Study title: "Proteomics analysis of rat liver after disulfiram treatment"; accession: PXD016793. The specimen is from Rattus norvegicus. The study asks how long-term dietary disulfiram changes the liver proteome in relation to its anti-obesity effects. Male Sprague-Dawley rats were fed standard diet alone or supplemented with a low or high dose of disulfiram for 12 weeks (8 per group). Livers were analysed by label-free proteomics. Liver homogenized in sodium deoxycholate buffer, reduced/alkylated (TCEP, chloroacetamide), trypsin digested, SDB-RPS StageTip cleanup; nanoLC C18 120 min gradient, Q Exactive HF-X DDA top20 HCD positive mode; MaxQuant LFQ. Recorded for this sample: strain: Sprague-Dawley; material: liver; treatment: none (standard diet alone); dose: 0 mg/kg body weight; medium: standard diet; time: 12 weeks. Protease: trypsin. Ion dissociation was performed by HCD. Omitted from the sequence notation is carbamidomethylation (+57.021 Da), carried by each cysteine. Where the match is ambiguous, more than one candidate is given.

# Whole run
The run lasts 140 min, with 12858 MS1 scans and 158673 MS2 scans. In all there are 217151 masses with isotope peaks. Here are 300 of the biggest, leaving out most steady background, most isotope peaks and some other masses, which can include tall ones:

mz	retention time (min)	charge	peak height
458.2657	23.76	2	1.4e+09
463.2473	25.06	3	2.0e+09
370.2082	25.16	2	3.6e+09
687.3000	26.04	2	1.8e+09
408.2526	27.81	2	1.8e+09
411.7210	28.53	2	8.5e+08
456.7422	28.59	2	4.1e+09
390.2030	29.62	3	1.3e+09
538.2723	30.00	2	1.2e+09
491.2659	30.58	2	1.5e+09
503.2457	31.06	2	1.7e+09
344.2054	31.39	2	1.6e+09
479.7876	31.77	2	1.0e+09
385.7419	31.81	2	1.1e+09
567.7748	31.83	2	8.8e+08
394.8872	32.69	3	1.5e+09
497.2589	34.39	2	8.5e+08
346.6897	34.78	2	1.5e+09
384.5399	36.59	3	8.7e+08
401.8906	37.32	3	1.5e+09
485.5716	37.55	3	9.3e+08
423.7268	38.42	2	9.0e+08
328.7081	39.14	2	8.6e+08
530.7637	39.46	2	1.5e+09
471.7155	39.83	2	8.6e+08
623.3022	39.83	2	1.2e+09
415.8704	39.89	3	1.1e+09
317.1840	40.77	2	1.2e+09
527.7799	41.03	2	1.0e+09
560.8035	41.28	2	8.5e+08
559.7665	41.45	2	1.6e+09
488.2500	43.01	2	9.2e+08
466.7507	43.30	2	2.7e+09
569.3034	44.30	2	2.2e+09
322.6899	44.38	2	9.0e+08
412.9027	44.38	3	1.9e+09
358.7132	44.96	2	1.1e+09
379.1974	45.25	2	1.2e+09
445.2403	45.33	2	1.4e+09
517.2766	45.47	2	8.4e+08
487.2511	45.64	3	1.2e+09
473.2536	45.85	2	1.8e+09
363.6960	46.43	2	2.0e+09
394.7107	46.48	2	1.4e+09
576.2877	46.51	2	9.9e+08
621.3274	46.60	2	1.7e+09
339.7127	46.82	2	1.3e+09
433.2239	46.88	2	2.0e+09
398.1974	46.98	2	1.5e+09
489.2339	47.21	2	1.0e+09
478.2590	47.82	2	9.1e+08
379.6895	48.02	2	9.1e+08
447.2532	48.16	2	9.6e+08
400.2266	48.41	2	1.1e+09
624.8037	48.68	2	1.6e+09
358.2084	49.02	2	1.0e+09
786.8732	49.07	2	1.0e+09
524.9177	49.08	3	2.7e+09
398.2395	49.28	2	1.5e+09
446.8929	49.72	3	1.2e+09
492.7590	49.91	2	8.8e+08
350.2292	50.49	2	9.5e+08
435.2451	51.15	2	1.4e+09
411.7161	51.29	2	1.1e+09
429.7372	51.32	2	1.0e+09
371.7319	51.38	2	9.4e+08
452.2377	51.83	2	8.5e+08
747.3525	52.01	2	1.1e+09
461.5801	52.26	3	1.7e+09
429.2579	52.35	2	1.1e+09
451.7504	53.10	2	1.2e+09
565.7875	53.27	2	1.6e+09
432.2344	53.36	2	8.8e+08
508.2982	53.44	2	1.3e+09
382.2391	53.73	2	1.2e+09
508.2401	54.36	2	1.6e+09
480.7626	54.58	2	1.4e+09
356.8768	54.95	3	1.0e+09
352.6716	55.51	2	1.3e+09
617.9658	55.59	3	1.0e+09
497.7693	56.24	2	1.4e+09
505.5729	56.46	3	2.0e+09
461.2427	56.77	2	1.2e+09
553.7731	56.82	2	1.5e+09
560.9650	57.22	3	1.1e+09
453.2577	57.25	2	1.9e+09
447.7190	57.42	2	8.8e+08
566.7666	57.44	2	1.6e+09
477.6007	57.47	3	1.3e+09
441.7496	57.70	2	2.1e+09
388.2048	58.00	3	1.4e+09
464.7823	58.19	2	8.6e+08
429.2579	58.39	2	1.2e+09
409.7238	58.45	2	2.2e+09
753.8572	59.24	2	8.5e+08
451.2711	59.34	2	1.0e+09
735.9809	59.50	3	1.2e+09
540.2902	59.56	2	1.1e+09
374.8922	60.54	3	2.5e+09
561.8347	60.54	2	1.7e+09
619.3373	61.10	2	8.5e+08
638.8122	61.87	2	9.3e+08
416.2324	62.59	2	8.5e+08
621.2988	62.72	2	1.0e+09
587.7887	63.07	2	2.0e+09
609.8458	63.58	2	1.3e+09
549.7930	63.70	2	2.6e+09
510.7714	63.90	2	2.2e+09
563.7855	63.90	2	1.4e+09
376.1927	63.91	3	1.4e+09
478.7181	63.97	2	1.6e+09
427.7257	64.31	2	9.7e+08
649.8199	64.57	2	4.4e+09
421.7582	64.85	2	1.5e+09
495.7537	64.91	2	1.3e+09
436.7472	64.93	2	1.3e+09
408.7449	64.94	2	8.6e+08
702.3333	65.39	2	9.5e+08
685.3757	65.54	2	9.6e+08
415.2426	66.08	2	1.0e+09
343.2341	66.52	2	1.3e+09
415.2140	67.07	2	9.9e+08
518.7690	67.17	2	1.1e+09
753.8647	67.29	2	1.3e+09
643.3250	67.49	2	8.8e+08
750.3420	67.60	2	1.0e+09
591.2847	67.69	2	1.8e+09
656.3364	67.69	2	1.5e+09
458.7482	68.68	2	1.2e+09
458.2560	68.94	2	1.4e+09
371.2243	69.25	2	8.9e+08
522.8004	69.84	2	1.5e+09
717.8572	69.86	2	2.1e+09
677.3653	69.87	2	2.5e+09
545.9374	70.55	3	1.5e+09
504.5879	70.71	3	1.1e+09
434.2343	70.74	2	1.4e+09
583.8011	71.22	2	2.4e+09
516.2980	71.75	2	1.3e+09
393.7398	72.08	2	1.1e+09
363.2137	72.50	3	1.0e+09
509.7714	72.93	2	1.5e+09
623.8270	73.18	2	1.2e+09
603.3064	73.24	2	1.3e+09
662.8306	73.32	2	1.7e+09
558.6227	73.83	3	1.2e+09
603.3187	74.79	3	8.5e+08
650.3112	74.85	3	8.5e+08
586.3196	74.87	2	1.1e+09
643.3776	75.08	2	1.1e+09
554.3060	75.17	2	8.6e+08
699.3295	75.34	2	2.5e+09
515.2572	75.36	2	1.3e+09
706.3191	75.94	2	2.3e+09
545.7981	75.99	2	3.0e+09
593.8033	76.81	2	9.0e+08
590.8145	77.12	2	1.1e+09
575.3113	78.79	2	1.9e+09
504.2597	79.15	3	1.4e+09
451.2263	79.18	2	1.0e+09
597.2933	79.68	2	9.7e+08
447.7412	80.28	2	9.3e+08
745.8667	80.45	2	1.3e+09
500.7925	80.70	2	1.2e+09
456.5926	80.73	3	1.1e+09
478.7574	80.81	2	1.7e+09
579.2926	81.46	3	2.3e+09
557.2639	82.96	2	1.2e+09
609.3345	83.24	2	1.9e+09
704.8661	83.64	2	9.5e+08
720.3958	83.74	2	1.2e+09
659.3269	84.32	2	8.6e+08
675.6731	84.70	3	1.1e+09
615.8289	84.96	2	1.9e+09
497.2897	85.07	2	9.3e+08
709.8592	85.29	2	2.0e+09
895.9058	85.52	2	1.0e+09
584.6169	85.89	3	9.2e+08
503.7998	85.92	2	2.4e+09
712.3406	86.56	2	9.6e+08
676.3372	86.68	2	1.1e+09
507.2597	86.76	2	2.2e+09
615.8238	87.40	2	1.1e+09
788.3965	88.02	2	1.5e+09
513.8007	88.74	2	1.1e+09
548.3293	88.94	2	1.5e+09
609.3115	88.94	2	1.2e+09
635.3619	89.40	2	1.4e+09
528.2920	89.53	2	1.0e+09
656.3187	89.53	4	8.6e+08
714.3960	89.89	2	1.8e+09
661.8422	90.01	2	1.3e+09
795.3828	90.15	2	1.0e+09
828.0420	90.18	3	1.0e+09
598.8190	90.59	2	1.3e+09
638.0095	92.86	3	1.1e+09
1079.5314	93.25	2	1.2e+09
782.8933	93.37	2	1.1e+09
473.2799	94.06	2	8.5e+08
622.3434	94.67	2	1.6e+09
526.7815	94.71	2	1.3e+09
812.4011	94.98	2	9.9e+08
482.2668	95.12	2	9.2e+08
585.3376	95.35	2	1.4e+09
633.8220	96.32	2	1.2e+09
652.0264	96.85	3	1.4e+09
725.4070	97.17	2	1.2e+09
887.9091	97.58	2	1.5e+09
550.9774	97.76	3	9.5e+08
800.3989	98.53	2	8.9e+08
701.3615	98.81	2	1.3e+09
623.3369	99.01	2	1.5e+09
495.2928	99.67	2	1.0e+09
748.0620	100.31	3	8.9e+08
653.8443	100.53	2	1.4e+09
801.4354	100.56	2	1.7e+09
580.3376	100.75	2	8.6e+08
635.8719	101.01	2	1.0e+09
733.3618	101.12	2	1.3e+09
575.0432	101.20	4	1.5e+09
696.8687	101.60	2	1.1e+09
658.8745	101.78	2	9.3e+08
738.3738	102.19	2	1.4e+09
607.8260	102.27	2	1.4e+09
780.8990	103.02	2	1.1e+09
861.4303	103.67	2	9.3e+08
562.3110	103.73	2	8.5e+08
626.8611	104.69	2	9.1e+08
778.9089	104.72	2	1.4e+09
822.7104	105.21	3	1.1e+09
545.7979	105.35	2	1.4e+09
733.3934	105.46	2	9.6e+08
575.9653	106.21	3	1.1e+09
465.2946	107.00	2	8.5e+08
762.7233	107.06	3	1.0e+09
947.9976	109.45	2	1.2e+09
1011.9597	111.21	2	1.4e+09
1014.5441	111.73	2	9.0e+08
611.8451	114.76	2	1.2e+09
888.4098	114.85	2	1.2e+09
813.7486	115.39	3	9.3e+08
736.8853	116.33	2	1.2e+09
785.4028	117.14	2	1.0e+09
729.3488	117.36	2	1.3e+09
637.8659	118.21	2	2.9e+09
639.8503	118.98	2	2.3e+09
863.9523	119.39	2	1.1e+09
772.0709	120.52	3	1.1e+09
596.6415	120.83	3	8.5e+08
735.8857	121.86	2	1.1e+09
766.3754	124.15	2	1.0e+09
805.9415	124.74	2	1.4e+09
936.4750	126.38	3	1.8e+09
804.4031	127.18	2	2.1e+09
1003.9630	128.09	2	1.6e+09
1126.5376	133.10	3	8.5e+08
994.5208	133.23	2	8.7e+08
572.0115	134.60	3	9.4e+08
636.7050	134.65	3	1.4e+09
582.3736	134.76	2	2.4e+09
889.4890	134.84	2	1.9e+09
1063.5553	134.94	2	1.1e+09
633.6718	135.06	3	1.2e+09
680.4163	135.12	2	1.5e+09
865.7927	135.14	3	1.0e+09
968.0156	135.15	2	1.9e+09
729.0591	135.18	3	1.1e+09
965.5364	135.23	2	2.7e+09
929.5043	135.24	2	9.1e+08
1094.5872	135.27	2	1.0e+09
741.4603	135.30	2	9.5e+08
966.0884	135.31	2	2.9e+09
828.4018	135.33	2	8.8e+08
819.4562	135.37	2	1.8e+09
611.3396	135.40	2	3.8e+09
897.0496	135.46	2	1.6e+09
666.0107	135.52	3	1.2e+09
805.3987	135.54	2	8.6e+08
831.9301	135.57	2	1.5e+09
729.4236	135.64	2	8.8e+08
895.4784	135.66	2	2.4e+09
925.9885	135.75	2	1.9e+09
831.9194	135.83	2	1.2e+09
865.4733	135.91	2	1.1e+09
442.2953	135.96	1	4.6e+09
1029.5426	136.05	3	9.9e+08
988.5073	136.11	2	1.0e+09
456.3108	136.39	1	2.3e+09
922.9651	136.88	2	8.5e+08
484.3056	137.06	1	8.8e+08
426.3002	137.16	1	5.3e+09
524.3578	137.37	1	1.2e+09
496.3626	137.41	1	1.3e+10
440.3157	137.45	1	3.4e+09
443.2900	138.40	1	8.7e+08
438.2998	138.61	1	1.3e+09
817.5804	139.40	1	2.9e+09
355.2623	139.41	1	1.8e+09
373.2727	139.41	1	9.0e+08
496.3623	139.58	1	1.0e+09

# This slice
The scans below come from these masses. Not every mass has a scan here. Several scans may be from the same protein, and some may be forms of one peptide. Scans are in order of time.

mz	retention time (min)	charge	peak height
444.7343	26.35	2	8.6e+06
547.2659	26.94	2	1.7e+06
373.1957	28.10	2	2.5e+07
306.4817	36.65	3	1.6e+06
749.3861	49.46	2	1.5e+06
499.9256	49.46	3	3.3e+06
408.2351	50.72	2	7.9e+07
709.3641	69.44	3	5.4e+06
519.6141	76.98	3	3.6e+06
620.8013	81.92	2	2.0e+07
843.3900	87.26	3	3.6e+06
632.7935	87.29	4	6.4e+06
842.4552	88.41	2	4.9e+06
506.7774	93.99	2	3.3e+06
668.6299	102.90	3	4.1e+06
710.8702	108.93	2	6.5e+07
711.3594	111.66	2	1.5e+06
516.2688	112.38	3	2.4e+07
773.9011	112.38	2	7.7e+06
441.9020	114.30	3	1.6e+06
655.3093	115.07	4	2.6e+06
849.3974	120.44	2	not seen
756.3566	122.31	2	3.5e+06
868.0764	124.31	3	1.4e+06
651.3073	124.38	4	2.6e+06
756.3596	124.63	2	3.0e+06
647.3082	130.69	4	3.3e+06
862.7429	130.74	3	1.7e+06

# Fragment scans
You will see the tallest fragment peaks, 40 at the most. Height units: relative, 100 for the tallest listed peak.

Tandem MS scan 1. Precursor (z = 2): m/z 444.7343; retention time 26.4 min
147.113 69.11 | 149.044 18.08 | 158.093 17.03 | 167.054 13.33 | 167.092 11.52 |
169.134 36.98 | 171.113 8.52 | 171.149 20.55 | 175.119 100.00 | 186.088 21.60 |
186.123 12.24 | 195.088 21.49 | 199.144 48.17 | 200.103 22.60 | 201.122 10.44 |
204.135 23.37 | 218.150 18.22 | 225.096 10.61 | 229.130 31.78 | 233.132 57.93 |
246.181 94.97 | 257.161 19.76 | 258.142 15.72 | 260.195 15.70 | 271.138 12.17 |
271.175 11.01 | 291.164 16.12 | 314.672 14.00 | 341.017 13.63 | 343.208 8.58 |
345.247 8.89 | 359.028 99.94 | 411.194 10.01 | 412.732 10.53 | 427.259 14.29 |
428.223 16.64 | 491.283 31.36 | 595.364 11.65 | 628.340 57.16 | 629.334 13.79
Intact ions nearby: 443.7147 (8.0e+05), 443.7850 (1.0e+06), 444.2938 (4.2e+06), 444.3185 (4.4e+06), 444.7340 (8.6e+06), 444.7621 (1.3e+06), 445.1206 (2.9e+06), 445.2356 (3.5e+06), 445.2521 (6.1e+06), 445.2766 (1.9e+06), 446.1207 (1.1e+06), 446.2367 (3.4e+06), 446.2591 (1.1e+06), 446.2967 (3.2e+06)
Best hit: M[Oxidation]IHSLSGK
Estimated probability: 99%
Not ruled out: none
Source protein: Kynurenine 3-monooxygenase (Kmo, O88867)
Peaks accounted for: 147.113 y1 | 204.135 y2 | 291.164 y3 | 491.283 y5 | 628.340 y6 | 314.672 y6^2 | 186.123 y2-18 | 233.132 a2 | 412.732 parent-64^2 | 258.142 int. LSG

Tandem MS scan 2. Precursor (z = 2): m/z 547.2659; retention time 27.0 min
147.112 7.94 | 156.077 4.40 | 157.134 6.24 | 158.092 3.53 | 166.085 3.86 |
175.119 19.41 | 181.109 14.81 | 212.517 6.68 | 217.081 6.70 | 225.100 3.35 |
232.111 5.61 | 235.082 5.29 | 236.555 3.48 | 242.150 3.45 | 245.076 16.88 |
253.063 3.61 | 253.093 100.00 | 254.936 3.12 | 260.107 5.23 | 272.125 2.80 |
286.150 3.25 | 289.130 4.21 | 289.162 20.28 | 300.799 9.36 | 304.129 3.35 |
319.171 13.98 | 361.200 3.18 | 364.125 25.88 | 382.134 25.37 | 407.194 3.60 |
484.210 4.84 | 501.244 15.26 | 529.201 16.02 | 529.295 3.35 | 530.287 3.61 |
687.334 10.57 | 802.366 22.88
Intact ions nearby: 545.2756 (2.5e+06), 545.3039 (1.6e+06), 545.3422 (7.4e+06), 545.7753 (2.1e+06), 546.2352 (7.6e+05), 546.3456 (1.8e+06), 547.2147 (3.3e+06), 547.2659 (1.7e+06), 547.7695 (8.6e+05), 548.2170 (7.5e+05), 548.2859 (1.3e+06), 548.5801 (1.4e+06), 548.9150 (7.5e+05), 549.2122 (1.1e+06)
Best hit: YKDSVPDNR
Estimated probability: 98%
Not ruled out: none
Source protein: RNA transcription, translation and transport factor protein (Rtraf, A0A8I6GBA2)
Peaks accounted for: 175.119 y1 | 289.162 y2 | 501.244 y4 | 687.334 y6 | 802.366 y7 | 407.194 b3 | 158.092 y1-17 | 484.210 y4-17

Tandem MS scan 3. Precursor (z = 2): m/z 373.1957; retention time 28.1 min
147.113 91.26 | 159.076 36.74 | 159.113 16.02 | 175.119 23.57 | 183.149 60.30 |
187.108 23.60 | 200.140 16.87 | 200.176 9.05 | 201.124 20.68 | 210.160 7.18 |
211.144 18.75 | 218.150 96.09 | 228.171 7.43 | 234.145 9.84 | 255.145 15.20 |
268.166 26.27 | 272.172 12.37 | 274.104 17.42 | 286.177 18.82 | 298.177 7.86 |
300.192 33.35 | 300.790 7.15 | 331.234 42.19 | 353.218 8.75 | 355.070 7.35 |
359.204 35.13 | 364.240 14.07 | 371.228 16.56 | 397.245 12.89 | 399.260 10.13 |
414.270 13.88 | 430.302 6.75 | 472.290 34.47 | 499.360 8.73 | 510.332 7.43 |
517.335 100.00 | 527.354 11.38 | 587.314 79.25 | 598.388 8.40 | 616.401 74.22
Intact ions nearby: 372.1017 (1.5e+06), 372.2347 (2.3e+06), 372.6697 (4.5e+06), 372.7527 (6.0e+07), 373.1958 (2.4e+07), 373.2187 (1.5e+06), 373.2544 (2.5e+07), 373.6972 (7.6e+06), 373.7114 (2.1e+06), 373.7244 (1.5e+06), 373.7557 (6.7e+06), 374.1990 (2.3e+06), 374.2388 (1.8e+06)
Best hit: SADISPR
Estimated probability: 99%
Not ruled out: none
Source protein: Kynurenine 3-monooxygenase (Kmo, O88867)
Peaks accounted for: 175.119 y1 | 272.172 y2 | 359.204 y3 | 472.290 y4 | 587.314 y5 | 159.076 b2 | 274.104 b3 | 255.145 y2-17 | 298.177 int. ISP

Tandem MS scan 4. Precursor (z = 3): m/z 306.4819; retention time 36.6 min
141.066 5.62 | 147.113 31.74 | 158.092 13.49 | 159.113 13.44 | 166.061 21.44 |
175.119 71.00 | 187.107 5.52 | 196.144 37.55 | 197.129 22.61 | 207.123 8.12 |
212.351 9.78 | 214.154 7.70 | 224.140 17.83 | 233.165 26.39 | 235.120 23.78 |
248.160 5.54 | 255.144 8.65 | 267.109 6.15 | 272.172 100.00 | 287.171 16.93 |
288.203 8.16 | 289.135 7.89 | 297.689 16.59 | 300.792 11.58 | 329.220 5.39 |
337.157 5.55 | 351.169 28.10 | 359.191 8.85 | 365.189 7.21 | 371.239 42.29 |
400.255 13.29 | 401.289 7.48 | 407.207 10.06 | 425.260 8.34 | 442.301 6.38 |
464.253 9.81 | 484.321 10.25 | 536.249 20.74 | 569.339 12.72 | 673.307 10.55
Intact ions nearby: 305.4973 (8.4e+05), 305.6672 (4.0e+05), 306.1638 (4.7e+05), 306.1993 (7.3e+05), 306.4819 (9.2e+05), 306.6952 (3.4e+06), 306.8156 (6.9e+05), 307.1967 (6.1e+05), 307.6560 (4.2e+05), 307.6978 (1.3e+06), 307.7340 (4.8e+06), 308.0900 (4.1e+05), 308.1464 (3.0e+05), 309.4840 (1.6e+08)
Best hit: FPHEMTR
Estimated probability: 98%
Not ruled out: none
Source protein: SKI3 subunit of superkiller complex (Skic3, D3ZL50)
Peaks accounted for: 175.119 y1 | 407.207 y3 | 536.249 y4 | 673.307 y5 | 337.157 y5^2 | 158.092 y1-17

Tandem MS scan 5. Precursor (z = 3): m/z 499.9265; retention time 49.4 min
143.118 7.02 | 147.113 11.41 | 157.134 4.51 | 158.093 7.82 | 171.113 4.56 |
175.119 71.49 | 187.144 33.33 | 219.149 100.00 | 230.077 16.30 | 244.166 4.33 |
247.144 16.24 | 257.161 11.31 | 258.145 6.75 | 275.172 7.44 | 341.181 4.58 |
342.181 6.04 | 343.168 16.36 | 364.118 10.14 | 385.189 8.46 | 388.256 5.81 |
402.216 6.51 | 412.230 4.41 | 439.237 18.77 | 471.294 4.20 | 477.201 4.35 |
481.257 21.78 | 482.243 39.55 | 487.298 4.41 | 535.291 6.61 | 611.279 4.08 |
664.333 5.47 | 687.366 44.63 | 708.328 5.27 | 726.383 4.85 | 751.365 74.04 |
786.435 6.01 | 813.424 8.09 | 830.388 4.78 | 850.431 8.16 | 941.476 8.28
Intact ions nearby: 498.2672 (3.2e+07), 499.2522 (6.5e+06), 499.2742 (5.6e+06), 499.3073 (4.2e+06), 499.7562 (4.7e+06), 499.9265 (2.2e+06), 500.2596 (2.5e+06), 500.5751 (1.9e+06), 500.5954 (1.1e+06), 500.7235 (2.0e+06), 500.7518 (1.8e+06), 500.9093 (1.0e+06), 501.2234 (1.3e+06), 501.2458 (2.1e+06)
Best hit: TIDNLGASGGSLHQK
Estimated probability: 90%
Not ruled out: none
Source protein: SKI3 subunit of superkiller complex (Skic3, D3ZL50)
Peaks accounted for: 147.113 y1 | 275.172 y2 | 412.230 y3 | 726.383 y7 | 813.424 y8 | 941.476 y10 | 257.161 y2-18 | 258.145 y2-17 | 187.144 a2

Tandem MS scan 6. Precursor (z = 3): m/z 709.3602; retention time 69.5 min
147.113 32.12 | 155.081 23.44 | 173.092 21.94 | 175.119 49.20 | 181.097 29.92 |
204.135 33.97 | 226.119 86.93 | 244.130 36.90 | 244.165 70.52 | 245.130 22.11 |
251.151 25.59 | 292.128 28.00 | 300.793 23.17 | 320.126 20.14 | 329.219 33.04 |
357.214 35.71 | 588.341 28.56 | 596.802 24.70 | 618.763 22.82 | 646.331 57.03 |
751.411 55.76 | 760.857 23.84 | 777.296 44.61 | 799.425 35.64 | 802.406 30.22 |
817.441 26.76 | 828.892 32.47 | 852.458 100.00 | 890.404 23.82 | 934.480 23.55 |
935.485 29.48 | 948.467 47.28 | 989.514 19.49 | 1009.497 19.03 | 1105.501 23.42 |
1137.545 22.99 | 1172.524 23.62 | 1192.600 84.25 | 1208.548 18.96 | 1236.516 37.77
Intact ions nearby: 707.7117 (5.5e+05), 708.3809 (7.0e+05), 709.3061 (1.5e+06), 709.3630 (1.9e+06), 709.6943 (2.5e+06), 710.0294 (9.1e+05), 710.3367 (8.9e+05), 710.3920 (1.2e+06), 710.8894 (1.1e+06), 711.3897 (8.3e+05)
Best hit: ATALLHSAEDQHTYNVTVR
Estimated probability: 99%
Not ruled out: none
Source protein: SKI3 subunit of superkiller complex (Skic3, D3ZL50)
Peaks accounted for: 175.119 y1 | 588.341 y5 | 751.411 y6 | 852.458 y7 | 989.514 y8 | 828.892 y14^2 | 173.092 b2 | 244.130 b3 | 357.214 b4 | 1009.497 b10 | 1137.545 b11 | 155.081 b2-18 | 226.119 b3-18 | 760.857 b14-18^2 | 329.219 a4

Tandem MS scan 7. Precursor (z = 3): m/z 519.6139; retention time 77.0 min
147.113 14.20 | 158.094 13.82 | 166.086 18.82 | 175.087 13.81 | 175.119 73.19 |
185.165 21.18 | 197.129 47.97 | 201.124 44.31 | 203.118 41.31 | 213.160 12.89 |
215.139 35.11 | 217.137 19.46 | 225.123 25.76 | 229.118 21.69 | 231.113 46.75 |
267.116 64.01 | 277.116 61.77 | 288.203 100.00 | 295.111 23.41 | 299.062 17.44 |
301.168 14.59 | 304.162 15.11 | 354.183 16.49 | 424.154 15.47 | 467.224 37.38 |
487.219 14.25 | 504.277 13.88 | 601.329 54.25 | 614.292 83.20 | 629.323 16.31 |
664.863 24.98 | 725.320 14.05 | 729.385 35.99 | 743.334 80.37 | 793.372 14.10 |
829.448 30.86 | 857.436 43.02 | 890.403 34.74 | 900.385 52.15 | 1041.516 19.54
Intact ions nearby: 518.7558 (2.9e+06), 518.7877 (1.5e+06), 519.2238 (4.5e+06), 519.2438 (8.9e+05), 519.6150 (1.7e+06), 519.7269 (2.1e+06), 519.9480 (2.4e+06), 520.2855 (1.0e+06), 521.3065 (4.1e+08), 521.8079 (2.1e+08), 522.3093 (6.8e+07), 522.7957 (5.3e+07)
Best hit: VETLREEVPTDLR
Estimated probability: 99%
Not ruled out: none
Source protein: BSD domain containing 1 (Bsdc1, A0A8I6AS17)
Peaks accounted for: 175.119 y1 | 288.203 y2 | 504.277 y4 | 601.329 y5 | 301.168 y5^2 | 829.448 y7 | 664.863 y11^2 | 729.385 y12^2 | 229.118 b2 | 857.436 b7 | 158.094 y1-17 | 201.124 a2
Looks chimeric with: M[Oxidation]FEFYER (2+, m/z 519.22): 295.111 b2 | 304.162 y2 | 424.154 b3 | 467.224 y3 | 614.292 y4 | 743.334 y5 | 890.403 y6

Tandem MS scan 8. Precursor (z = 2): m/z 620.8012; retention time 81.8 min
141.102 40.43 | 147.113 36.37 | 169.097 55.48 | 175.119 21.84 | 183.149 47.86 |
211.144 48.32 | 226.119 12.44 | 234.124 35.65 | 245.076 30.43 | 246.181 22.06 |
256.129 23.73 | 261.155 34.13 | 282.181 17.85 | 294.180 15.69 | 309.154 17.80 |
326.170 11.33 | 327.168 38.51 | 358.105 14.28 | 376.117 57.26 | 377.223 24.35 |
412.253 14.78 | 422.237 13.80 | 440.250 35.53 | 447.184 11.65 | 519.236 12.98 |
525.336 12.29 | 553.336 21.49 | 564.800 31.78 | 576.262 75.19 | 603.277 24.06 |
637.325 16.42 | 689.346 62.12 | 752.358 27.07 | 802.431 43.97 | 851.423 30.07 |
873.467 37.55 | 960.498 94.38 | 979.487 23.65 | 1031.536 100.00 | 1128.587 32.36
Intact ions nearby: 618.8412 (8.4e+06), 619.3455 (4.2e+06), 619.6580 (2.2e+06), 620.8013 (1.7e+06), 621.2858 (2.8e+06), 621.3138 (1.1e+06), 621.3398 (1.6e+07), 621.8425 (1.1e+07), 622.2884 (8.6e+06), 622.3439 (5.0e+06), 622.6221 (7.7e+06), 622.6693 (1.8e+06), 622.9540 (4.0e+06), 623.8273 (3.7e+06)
Best hit: NFQVDVYEAR
Estimated probability: 90%
Not ruled out: none
Source protein: Kynurenine 3-monooxygenase (Kmo, O88867)
Peaks accounted for: 175.119 y1 | 637.325 y5 | 752.358 y6 | 851.423 y7 | 979.487 y8 | 234.124 a2
Looks chimeric with: LPASALLGEENK (2+, m/z 621.34): 147.113 y1 | 211.144 b2 | 261.155 y2 | 282.181 b3 | 440.250 b5 | 553.336 b6 | 576.262 y5 | 689.346 y6 | 802.431 y7 | 873.467 y8 | 960.498 y9 | 1031.536 y10 | 1128.587 y11

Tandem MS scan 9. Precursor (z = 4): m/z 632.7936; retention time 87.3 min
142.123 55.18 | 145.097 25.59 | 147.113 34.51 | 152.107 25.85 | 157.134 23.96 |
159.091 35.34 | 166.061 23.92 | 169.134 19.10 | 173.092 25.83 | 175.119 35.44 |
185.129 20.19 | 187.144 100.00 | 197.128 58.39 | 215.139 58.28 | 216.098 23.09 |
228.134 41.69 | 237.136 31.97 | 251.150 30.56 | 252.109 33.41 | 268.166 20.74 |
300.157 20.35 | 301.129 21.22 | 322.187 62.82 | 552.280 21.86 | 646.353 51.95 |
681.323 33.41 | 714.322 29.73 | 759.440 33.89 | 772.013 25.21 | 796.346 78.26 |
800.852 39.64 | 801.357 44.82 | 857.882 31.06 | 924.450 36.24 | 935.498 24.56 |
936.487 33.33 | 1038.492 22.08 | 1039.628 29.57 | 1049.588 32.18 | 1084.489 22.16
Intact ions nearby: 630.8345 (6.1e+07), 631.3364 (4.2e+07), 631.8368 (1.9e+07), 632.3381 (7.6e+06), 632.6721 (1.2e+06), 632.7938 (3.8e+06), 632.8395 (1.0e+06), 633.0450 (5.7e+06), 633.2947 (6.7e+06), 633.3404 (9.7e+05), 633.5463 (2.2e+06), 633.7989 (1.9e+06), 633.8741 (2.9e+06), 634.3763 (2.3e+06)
Best hit: LTALDYHNPTGFNCKDETEFR
Estimated probability: 99%
Not ruled out: none
Source protein: RNA transcription, translation and transport factor protein (Rtraf, A0A8I6GBA2)
Peaks accounted for: 175.119 y1 | 322.187 y2 | 552.280 y4 | 681.323 y5 | 796.346 y6 | 924.450 y7 | 1084.489 y8 | 800.852 y13^2 | 857.882 y14^2 | 772.013 y19^3 | 215.139 b2 | 197.128 b2-18 | 268.166 b3-18 | 714.322 b13-17^2 | 187.144 a2 | 145.097 int. TA-28 | 157.134 int. AL-28 | 173.092 int. TA | 185.129 int. AL | 252.109 int. HN | 300.157 int. ALD | 301.129 int. YH | 801.357 y13^2 13C

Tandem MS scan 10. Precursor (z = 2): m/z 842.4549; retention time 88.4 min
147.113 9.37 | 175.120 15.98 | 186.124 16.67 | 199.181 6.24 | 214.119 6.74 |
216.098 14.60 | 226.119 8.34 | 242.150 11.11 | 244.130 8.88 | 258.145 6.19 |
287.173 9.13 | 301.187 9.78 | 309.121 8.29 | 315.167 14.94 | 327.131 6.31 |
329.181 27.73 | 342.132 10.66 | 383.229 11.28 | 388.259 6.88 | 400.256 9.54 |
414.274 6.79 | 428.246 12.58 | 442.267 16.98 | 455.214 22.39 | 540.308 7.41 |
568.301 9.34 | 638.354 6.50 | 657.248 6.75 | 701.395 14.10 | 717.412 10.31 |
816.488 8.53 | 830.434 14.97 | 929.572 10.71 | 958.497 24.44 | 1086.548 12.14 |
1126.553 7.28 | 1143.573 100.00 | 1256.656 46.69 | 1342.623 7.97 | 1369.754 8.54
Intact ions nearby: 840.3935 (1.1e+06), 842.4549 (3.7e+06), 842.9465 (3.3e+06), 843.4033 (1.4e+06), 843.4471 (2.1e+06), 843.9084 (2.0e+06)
Best hit: VSGALLGQQEGQEVLR
Estimated probability: 99%
Not ruled out: none
Source protein: SKI3 subunit of superkiller complex (Skic3, D3ZL50)
Peaks accounted for: 175.120 y1 | 701.395 y6 | 830.434 y7 | 958.497 y8 | 1086.548 y9 | 1143.573 y10 | 1256.656 y11 | 1369.754 y12 | 244.130 b3 | 315.167 b4 | 428.246 b5 | 1126.553 y10-17 | 226.119 b3-18 | 287.173 a4 | 400.256 a5 | 216.098 int. SGA | 242.150 int. GAL | 329.181 int. SGAL

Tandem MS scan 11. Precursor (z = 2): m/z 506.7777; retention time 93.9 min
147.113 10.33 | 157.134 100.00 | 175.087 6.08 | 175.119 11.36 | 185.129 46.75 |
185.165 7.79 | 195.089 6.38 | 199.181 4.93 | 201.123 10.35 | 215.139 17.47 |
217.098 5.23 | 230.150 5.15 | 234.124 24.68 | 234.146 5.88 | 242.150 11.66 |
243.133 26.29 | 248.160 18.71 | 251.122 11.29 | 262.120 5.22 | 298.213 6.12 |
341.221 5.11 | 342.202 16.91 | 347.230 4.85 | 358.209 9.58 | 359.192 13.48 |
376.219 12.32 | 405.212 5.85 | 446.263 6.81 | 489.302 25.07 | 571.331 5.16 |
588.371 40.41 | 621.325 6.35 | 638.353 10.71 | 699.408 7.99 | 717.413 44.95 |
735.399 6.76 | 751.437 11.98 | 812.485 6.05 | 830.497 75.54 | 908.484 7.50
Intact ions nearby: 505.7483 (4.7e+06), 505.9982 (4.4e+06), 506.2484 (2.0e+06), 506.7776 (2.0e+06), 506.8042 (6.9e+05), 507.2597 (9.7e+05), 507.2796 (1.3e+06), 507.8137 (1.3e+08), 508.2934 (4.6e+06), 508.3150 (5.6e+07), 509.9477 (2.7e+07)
Best hit: NFIQYLSK
Estimated probability: 90%
Not ruled out: none
Source protein: SKI3 subunit of superkiller complex (Skic3, D3ZL50)
Peaks accounted for: 147.113 y1 | 234.146 y2 | 347.230 y3 | 638.353 y5 | 751.437 y6 | 376.219 y6^2 | 262.120 b2 | 621.325 y5-17 | 234.124 a2

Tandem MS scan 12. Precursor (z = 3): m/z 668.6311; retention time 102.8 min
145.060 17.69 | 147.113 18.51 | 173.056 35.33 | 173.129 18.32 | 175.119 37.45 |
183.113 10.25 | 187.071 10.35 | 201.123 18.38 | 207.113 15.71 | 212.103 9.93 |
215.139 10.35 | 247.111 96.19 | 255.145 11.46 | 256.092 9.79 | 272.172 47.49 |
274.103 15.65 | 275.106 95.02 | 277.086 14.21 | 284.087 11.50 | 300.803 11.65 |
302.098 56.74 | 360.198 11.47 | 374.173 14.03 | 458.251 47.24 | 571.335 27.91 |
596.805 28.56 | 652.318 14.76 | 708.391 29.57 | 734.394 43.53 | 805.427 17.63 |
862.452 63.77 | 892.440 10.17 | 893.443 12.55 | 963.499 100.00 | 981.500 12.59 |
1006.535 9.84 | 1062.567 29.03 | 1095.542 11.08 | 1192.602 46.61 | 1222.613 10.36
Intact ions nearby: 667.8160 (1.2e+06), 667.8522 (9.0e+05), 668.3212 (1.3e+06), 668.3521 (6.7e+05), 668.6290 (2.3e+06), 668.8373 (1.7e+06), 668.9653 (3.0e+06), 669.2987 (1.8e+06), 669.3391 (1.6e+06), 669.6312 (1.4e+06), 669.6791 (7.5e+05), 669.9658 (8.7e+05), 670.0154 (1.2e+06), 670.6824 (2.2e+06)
Best hit: N[Deamidated]GEYAM[Oxidation]EPNCLHIWPR
Estimated probability: 98%
Not ruled out: none
Source protein: Kynurenine 3-monooxygenase (Kmo, O88867)
Peaks accounted for: 175.119 y1 | 272.172 y2 | 458.251 y3 | 571.335 y4 | 708.391 y5 | 981.500 y7 | 1095.542 y8 | 1192.602 y9 | 596.805 y9^2 | 173.056 b2 | 302.098 b3 | 255.145 y2-17 | 652.318 y10-18^2 | 284.087 b3-18 | 145.060 a2 | 274.103 a3 | 187.071 int. GE | 212.103 int. PN | 277.086 int. M[Oxidation]E

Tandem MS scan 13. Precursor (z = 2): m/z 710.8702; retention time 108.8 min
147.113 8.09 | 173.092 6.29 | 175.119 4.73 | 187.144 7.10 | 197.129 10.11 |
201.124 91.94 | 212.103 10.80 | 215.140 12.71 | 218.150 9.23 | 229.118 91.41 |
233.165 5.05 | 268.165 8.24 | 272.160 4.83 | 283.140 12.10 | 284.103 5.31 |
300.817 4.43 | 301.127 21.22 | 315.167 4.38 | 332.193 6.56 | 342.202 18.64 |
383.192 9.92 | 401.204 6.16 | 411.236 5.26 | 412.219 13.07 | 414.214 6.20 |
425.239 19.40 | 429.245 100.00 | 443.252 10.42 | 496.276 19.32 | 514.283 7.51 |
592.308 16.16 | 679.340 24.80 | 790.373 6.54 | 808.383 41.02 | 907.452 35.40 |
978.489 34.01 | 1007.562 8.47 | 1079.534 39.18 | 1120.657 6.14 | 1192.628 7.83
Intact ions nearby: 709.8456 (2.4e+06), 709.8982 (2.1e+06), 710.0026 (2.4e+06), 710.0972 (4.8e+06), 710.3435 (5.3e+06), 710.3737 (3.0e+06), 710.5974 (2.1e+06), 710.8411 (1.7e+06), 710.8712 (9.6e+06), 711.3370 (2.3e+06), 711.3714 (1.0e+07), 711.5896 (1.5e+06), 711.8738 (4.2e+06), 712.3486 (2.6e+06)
Best hit: DLLTAVESYPNAK
Estimated probability: 99%
Not ruled out: none
Source protein: Kynurenine 3-monooxygenase (Kmo, O88867)
Peaks accounted for: 147.113 y1 | 218.150 y2 | 332.193 y3 | 429.245 y4 | 592.308 y5 | 679.340 y6 | 808.383 y7 | 907.452 y8 | 978.489 y9 | 1079.534 y10 | 1192.628 y11 | 229.118 b2 | 342.202 b3 | 443.252 b4 | 514.283 b5 | 315.167 y3-17 | 411.236 y4-18 | 412.219 y4-17 | 790.373 y7-18 | 425.239 b4-18 | 496.276 b5-18 | 201.124 a2 | 173.092 int. TA | 187.144 int. LT-28 | 197.129 int. LT-18 | 212.103 int. PN | 215.140 int. LT | 272.160 int. TAV | 283.140 int. PNA | 401.204 int. TAVE

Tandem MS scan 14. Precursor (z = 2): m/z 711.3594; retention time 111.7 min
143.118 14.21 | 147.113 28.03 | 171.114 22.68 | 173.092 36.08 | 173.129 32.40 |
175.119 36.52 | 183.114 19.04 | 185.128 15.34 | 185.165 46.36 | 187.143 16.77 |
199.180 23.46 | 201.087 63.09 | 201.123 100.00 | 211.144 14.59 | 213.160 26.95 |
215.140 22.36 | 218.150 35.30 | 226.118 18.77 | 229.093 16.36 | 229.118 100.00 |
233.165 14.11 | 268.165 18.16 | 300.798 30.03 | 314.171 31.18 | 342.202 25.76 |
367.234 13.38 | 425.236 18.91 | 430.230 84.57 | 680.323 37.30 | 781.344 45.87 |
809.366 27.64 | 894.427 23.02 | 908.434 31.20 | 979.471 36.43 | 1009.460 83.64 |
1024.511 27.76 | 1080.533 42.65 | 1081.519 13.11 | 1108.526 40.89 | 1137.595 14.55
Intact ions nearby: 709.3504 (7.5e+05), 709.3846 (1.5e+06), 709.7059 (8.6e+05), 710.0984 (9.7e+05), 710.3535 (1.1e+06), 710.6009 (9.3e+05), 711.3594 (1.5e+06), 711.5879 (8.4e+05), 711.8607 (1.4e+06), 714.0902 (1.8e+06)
Compared with scan 13, this peptide measures about 0.98 Da heavier. The peaks in common include scan 13's b2, b3, y1 and y2. Shifted by that mass: that scan's y4 to 430.230, y6 to 680.323, y7 to 809.366, y8 to 908.434, y9 to 979.471.
Best hit: DLLTAVESYPN[Deamidated]AK
Estimated probability: 98%
Not ruled out: none
Source protein: Kynurenine 3-monooxygenase (Kmo, O88867)
Peaks accounted for: 147.113 y1 | 218.150 y2 | 430.230 y4 | 680.323 y6 | 809.366 y7 | 908.434 y8 | 979.471 y9 | 229.118 b2 | 342.202 b3 | 425.236 b4-18 | 201.123 a2 | 143.118 int. AV-28 | 171.114 int. AV | 173.092 int. TA | 187.143 int. LT-28 | 215.140 int. LT

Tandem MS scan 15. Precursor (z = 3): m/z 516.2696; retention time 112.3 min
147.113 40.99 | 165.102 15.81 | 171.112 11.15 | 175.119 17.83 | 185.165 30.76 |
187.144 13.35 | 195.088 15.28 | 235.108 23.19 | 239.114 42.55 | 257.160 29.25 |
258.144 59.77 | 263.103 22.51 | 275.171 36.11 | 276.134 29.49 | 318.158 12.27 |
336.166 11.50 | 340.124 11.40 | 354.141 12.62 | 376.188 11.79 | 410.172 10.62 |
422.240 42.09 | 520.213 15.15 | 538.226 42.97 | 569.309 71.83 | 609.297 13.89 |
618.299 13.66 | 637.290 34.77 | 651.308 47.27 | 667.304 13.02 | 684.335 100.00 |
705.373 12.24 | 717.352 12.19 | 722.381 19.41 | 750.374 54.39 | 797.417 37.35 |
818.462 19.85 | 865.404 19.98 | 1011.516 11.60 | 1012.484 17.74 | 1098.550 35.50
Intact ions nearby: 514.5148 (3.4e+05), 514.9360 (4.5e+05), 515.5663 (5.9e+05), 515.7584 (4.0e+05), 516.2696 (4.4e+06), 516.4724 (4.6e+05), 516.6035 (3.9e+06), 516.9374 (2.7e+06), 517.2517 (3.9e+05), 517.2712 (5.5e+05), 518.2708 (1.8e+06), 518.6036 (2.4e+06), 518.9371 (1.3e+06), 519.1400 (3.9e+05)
Best hit: LPTHSDVLDFFQK
Estimated probability: 99%
Not ruled out: none
Source protein: Kynurenine 3-monooxygenase (Kmo, O88867)
Peaks accounted for: 147.113 y1 | 275.171 y2 | 422.240 y3 | 569.309 y4 | 684.335 y5 | 797.417 y6 | 1011.516 y8 | 1098.550 y9 | 618.299 y10^2 | 717.352 y12^2 | 651.308 b6 | 750.374 b7 | 257.160 y2-18 | 258.144 y2-17 | 667.304 y5-17 | 609.297 y10-18^2 | 722.381 a7 | 235.108 int. DF-28 | 239.114 int. TH | 263.103 int. DF | 276.134 int. FQ | 318.158 int. PTH-18 | 336.166 int. PTH | 340.124 int. HSD | 376.188 int. LDF | 410.172 int. DFF | 538.226 int. DFFQ | 637.290 int. PTHSDV

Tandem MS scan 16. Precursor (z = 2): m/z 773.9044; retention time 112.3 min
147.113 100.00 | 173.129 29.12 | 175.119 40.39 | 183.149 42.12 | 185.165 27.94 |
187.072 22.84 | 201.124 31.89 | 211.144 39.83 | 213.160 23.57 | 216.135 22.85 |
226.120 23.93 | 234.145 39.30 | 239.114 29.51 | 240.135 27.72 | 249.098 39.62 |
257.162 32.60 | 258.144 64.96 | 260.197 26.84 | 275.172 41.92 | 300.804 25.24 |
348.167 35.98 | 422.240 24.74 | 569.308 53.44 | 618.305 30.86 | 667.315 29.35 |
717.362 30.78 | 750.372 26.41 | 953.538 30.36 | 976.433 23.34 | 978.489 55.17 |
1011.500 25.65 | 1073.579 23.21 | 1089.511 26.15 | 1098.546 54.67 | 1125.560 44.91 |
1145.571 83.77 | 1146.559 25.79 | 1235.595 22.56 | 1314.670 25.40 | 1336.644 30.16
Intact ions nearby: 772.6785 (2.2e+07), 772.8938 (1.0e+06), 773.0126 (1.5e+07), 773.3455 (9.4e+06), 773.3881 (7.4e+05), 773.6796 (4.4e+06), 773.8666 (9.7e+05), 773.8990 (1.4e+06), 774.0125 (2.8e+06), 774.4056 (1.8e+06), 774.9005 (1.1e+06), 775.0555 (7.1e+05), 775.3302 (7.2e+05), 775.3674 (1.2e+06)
Same neutral mass as scan 15, in a different charge state and at about the same time. The peaks in common include scan 15's b7, y1, y2, y3, y4, y9, y10^2 and y12^2.
Best hit: LPTHSDVLDFFQK
Estimated probability: 90%
Not ruled out: none
Source protein: Kynurenine 3-monooxygenase (Kmo, O88867)
Peaks accounted for: 147.113 y1 | 275.172 y2 | 422.240 y3 | 569.308 y4 | 1098.546 y9 | 1235.595 y10 | 618.305 y10^2 | 1336.644 y11 | 717.362 y12^2 | 211.144 b2 | 750.372 b7 | 978.489 b9 | 1125.560 b10 | 257.162 y2-18 | 258.144 y2-17 | 667.315 y5-17 | 183.149 a2 | 185.165 int. VL-28 | 213.160 int. VL | 239.114 int. TH

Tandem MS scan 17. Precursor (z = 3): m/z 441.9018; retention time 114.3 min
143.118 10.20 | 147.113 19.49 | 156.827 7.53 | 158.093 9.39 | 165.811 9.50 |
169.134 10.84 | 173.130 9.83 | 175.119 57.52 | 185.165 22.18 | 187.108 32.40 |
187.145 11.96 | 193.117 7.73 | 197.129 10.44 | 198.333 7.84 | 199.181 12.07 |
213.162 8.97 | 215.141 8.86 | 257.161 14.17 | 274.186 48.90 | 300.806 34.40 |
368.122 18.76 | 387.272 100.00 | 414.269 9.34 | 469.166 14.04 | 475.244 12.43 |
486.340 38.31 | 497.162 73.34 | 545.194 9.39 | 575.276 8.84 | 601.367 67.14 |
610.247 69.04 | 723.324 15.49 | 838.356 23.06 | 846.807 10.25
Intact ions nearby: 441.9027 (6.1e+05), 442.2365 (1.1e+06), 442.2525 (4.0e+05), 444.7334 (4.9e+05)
Best hit: DDHELIDVLVR
Estimated probability: 99%
Not ruled out: none
Source protein: SKI3 subunit of superkiller complex (Skic3, D3ZL50)
Peaks accounted for: 175.119 y1 | 274.186 y2 | 387.272 y3 | 486.340 y4 | 601.367 y5 | 414.269 y7^2 | 368.122 b3 | 497.162 b4 | 610.247 b5 | 723.324 b6 | 838.356 b7 | 158.093 y1-17 | 257.161 y2-17 | 469.166 a4 | 185.165 int. VL-28 | 213.162 int. VL

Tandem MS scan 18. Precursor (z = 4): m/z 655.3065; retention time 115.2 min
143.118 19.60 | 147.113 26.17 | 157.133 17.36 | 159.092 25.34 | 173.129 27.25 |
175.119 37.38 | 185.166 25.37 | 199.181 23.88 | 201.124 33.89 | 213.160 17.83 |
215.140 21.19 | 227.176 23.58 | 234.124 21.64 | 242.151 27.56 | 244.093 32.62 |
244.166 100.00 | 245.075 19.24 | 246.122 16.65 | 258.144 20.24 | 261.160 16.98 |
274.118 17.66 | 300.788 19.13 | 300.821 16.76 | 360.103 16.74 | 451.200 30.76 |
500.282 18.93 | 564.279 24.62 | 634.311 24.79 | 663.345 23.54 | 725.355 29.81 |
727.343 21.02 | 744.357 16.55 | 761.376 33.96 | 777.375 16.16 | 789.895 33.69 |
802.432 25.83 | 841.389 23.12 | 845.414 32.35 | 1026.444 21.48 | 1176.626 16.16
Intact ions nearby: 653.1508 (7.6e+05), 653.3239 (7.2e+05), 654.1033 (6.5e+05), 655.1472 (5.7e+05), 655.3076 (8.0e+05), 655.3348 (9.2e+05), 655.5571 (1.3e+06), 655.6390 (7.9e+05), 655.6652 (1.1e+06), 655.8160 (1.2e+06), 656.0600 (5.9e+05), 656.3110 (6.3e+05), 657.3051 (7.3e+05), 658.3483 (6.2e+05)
Best hit: FRIPDDHAISDLSM[Oxidation]YNYIEM[Oxidation]R
Estimated probability: 90%
Not ruled out: none
Source protein: Kynurenine 3-monooxygenase (Kmo, O88867)
Peaks accounted for: 175.119 y1 | 451.200 y3 | 564.279 y4 | 727.343 y5 | 841.389 y6 | 744.357 b6 | 634.311 b11^2 | 500.282 y4-64 | 663.345 y5-64 | 725.355 b13-18^2

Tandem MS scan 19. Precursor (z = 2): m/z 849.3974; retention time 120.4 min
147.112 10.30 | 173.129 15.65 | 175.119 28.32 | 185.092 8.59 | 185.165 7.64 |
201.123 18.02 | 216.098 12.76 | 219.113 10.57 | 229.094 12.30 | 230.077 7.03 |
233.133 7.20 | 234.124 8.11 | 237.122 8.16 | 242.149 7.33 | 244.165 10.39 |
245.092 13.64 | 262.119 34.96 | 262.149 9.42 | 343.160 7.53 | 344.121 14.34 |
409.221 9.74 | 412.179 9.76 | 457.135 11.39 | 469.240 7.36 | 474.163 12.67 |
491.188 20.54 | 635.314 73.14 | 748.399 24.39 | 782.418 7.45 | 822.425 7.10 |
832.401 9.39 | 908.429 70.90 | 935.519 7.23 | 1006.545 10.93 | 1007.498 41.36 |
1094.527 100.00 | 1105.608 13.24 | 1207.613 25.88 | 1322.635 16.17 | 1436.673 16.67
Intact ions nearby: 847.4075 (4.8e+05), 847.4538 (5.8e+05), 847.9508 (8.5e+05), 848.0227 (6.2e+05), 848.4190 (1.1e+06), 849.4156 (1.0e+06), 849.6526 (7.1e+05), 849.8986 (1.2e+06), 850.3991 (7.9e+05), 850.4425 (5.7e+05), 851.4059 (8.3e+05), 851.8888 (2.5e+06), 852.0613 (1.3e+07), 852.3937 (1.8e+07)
Best hit: FNNDLSVCLPEFSR
Estimated probability: 90%
Not ruled out: none
Source protein: Kynurenine 3-monooxygenase (Kmo, O88867)
Peaks accounted for: 175.119 y1 | 262.149 y2 | 409.221 y3 | 635.314 y5 | 748.399 y6 | 908.429 y7 | 1007.498 y8 | 1094.527 y9 | 1207.613 y10 | 1322.635 y11 | 262.119 b2 | 491.188 b4 | 245.092 b2-17 | 474.163 b4-17 | 234.124 a2 | 173.129 int. LS-28 | 201.123 int. LS | 229.094 int. NN | 230.077 int. ND | 343.160 int. NDL | 344.121 int. NND

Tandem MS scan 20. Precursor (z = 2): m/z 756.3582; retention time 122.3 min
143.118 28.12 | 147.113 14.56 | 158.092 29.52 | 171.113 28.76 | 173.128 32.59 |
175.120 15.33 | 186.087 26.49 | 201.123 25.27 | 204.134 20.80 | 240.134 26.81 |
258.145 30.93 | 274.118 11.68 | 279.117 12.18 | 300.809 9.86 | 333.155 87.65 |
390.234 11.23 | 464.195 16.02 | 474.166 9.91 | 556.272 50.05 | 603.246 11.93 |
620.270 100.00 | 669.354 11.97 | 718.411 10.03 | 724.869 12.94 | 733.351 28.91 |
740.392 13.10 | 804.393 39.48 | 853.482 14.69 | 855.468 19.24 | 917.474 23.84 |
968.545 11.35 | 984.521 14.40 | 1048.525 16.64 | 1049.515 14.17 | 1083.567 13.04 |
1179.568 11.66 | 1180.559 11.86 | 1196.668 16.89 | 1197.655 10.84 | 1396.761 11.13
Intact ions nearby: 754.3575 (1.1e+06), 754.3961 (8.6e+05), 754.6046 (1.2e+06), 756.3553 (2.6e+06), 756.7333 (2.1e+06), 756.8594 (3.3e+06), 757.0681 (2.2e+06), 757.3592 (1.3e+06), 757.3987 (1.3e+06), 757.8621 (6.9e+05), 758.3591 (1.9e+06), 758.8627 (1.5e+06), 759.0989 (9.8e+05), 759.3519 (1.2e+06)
Best hit: NAFMMIALPNM[Oxidation]DK
Estimated probability: 99%
Not ruled out: none
Source protein: Kynurenine 3-monooxygenase (Kmo, O88867)
Peaks accounted for: 147.113 y1 | 620.270 y5 | 733.351 y6 | 804.393 y7 | 917.474 y8 | 1048.525 y9 | 1179.568 y10 | 186.087 b2 | 333.155 b3 | 464.195 b4 | 556.272 y5-64 | 603.246 y5-17 | 669.354 y6-64 | 740.392 y7-64 | 853.482 y8-64 | 984.521 y9-64 | 158.092 a2 | 279.117 int. FM | 474.166 int. PNM[Oxidation]D

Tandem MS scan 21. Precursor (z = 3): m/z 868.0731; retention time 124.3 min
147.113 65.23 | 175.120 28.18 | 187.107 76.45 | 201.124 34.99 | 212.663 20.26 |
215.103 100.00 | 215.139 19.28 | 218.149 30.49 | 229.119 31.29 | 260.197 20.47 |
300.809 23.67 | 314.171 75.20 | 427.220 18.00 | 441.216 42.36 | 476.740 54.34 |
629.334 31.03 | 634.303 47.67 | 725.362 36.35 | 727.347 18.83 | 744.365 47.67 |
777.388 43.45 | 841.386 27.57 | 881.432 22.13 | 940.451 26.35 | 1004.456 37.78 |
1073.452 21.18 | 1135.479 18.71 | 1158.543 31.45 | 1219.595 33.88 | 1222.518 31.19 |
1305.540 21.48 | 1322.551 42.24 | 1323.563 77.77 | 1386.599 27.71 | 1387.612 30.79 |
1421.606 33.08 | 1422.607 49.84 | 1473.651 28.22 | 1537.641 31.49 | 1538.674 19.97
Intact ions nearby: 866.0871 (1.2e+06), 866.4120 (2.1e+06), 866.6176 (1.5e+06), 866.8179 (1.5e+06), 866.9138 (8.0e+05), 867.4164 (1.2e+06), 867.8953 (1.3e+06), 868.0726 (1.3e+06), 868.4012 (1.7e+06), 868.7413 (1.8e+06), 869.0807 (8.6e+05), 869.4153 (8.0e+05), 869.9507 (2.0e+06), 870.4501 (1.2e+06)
Compared with scan 18, this peptide measures about 16.00 Da lighter. Shared peaks include scan 18's b6, b11^2, y1, y5 and y6.
Best hit: FRIPDDHAISDLSMYNYIEM[Oxidation]R
Estimated probability: 99%
Not ruled out: none
Source protein: Kynurenine 3-monooxygenase (Kmo, O88867)
Peaks accounted for: 175.120 y1 | 727.347 y5 | 841.386 y6 | 1004.456 y7 | 1135.479 y8 | 1222.518 y9 | 1537.641 y12 | 629.334 b5 | 744.365 b6 | 881.432 b7 | 441.216 b7^2 | 476.740 b8^2 | 634.303 b11^2 | 777.388 y6-64 | 940.451 y7-64 | 725.362 b13-18^2

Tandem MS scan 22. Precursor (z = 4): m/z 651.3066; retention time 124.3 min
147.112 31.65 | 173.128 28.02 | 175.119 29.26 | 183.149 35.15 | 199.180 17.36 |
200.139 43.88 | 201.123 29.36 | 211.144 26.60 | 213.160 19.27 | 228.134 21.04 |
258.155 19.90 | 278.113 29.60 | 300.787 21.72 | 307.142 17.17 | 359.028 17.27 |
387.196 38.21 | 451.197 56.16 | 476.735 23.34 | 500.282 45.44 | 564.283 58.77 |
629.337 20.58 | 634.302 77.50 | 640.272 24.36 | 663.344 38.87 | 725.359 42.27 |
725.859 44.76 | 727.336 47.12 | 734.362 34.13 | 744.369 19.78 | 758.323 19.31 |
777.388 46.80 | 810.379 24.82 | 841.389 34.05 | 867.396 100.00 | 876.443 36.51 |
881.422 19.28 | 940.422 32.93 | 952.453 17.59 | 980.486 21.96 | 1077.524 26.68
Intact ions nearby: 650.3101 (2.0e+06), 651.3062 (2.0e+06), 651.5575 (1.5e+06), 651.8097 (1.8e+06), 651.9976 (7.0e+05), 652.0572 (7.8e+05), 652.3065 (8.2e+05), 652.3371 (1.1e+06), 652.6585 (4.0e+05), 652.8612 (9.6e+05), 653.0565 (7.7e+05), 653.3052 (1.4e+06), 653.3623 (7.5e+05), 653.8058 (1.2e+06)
The same neutral mass as scan 21, at another charge and at about the same time. Shared peaks include scan 21's b5, b6, b7, b8^2, b11^2, y1, y5 and y6.
Best hit: FRIPDDHAISDLSMYNYIEM[Oxidation]R
Estimated probability: 99%
Not ruled out: none
Source protein: Kynurenine 3-monooxygenase (Kmo, O88867)
Peaks accounted for: 175.119 y1 | 451.197 y3 | 564.283 y4 | 727.336 y5 | 841.389 y6 | 629.337 b5 | 744.369 b6 | 881.422 b7 | 952.453 b8 | 476.735 b8^2 | 634.302 b11^2 | 734.362 b13^2 | 258.155 y2-64 | 387.196 y3-64 | 500.282 y4-64 | 663.344 y5-64 | 777.388 y6-64 | 725.359 b13-18^2 | 725.859 b13-17^2
Looks chimeric with: NLDKEYLPIGGLADFCK (3+, m/z 651.66): 147.112 y1 | 228.134 b2 | 307.142 y2 | 640.272 y5 | 810.379 y7 | 867.396 y8 | 876.443 b7 | 980.486 y9

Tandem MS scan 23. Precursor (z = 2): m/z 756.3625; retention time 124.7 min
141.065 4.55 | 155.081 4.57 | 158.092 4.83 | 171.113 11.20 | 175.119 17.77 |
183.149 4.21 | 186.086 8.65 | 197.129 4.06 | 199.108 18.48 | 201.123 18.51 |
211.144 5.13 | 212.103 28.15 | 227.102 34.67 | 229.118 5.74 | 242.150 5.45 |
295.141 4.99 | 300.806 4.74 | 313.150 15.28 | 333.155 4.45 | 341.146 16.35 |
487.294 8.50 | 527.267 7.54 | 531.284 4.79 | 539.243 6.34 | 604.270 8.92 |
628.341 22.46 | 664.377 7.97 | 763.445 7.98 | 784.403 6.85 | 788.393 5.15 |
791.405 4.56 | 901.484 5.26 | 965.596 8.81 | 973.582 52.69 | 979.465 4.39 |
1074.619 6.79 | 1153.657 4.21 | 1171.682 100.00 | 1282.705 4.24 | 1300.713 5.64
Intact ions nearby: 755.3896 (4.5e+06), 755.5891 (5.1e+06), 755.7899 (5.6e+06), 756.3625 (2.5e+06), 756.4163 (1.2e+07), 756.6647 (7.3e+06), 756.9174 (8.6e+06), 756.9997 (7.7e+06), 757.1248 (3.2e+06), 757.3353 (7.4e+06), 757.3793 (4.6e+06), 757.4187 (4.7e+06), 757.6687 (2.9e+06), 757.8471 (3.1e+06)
Best hit: NAFMM[Oxidation]IALPNMDK
Estimated probability: 50%
Not ruled out: NAFM[Oxidation]MIALPNMDK - 35%
Source protein: Kynurenine 3-monooxygenase (Kmo, O88867)
Peaks accounted for, taking the likeliest candidate: 604.270 y5 | 788.393 y7 | 901.484 y8 | 186.086 b2 | 333.155 b3 | 158.092 a2
Looks chimeric with: GGPEPTPLVQTFLR (2+, m/z 756.42): 175.119 y1 | 212.103 b3 | 341.146 b4 | 539.243 b6 | 664.377 y5 | 763.445 y6 | 973.582 y8 | 1074.619 y9 | 1171.682 y10 | 1300.713 y11

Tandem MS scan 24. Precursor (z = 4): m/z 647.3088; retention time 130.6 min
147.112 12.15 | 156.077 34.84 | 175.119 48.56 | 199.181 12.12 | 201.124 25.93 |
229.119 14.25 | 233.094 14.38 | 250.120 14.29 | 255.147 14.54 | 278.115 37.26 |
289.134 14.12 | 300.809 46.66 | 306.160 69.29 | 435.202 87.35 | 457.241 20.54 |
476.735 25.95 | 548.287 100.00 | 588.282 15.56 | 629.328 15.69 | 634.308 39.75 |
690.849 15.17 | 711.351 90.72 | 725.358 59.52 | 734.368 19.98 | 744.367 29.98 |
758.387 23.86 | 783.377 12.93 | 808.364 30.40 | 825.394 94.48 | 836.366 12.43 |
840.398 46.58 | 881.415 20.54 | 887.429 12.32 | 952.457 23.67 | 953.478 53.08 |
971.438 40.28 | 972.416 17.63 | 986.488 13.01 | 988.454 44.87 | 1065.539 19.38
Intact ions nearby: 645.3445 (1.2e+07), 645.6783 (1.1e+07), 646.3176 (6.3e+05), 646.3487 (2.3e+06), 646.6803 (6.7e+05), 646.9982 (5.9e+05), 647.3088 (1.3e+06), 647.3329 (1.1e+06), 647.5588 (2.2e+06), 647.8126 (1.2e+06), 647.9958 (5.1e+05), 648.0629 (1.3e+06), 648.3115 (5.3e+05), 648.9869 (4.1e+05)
Relative to scan 22, the neutral mass is about 15.99 Da lighter. Recurring here: that scan's b6, b7, b8, b8^2, b11^2, b13^2 and y1. Moved by the same mass: that scan's y3 to 435.202, y4 to 548.287, y5 to 711.351, y6 to 825.394.
Best hit: FRIPDDHAISDLSMYNYIEMR
Estimated probability: 99%
Not ruled out: none
Source protein: Kynurenine 3-monooxygenase (Kmo, O88867)
Peaks accounted for: 175.119 y1 | 306.160 y2 | 435.202 y3 | 548.287 y4 | 711.351 y5 | 825.394 y6 | 988.454 y7 | 744.367 b6 | 881.415 b7 | 952.457 b8 | 476.735 b8^2 | 1065.539 b9 | 634.308 b11^2 | 690.849 b12^2 | 734.368 b13^2 | 289.134 y2-17 | 808.364 y6-17 | 971.438 y7-17 | 725.358 b13-18^2 | 201.124 int. IS | 229.119 int. DL | 250.120 int. YN-28 | 278.115 int. YN

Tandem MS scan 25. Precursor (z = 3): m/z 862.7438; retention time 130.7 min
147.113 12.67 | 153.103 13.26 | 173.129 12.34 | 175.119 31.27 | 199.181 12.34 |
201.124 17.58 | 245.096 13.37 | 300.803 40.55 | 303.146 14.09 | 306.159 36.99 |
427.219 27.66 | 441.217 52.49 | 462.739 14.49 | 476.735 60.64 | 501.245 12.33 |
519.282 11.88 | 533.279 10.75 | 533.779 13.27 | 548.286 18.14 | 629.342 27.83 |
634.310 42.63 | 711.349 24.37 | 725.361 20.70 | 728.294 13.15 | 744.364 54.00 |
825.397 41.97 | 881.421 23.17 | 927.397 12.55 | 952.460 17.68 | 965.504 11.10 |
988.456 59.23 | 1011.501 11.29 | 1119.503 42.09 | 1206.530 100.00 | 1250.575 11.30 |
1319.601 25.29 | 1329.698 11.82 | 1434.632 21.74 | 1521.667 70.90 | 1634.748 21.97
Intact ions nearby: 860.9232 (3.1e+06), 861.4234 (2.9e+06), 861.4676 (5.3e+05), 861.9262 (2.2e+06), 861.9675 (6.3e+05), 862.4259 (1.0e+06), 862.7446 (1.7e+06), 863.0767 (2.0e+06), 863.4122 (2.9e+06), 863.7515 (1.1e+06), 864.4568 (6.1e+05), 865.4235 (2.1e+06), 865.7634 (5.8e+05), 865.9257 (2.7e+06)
The same neutral mass as scan 24, at another charge and at about the same time. The peaks in common include scan 24's b8^2, b11^2, y1, y2, y4, y5, y6 and y7.
Best hit: FRIPDDHAISDLSMYNYIEMR
Estimated probability: 99%
Not ruled out: none
Source protein: Kynurenine 3-monooxygenase (Kmo, O88867)
Peaks accounted for: 175.119 y1 | 306.159 y2 | 548.286 y4 | 711.349 y5 | 825.397 y6 | 988.456 y7 | 1119.503 y8 | 1206.530 y9 | 1319.601 y10 | 1434.632 y11 | 1521.667 y12 | 1634.748 y13 | 629.342 b5 | 744.364 b6 | 881.421 b7 | 441.217 b7^2 | 952.460 b8 | 476.735 b8^2 | 533.279 b9^2 | 634.310 b11^2 | 1250.575 b11-17 | 725.361 b13-18^2 | 173.129 int. IS-28 | 201.124 int. IS | 533.779 b9^2 13C

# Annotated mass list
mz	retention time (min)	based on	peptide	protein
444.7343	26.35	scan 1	M[Oxidation]IHSLSGK	Kmo
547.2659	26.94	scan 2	YKDSVPDNR	Rtraf
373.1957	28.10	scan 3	SADISPR	Kmo
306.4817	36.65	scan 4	FPHEMTR	Skic3
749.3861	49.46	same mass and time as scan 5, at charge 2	TIDNLGASGGSLHQK	Skic3
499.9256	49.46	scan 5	TIDNLGASGGSLHQK	Skic3
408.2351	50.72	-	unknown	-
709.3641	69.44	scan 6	ATALLHSAEDQHTYNVTVR	Skic3
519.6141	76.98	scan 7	VETLREEVPTDLR	Bsdc1
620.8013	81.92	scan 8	NFQVDVYEAR	Kmo
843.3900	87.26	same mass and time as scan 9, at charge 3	LTALDYHNPTGFNCKDETEFR	Rtraf
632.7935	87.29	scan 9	LTALDYHNPTGFNCKDETEFR	Rtraf
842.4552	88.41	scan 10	VSGALLGQQEGQEVLR	Skic3
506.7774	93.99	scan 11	NFIQYLSK	Skic3
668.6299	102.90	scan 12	N[Deamidated]GEYAM[Oxidation]EPNCLHIWPR	Kmo
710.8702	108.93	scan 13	DLLTAVESYPNAK	Kmo
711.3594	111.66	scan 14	DLLTAVESYPN[Deamidated]AK	Kmo
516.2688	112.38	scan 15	LPTHSDVLDFFQK	Kmo
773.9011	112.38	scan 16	LPTHSDVLDFFQK	Kmo
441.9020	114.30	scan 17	DDHELIDVLVR	Skic3
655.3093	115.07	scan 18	FRIPDDHAISDLSM[Oxidation]YNYIEM[Oxidation]R	Kmo
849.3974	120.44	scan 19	FNNDLSVCLPEFSR	Kmo
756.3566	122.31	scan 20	NAFMMIALPNM[Oxidation]DK	Kmo
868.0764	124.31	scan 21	FRIPDDHAISDLSMYNYIEM[Oxidation]R	Kmo
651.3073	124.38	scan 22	FRIPDDHAISDLSMYNYIEM[Oxidation]R	Kmo
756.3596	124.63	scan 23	NAFMM[Oxidation]IALPNMDK (site uncertain)	Kmo
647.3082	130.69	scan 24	FRIPDDHAISDLSMYNYIEMR	Kmo
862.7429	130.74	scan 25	FRIPDDHAISDLSMYNYIEMR	Kmo

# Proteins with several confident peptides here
- Scans 1, 3, 8, 12, 13, 14, 15, 16, 18, 19, 20, 21, 22, 23, 24 and 25: 9 peptides of Kynurenine 3-monooxygenase (Kmo, O88867). These scans cover residues 31-40, 86-93, 117-129, 203-231, 247-259, 334-368 and 467-473 of its 478 residues.
- Scans 2 and 9: 2 peptides of RNA transcription, translation and transport factor protein (Rtraf, A0A8I6GBA2). These scans cover residues 6-26 and 99-107 of its 221 residues.
- Scans 4, 5, 6, 10, 11 and 17: 6 peptides of SKI3 subunit of superkiller complex (Skic3, D3ZL50). These scans cover residues 207-221, 335-349, 739-754, 1006-1024 and 1533-1543 of its 1563 residues.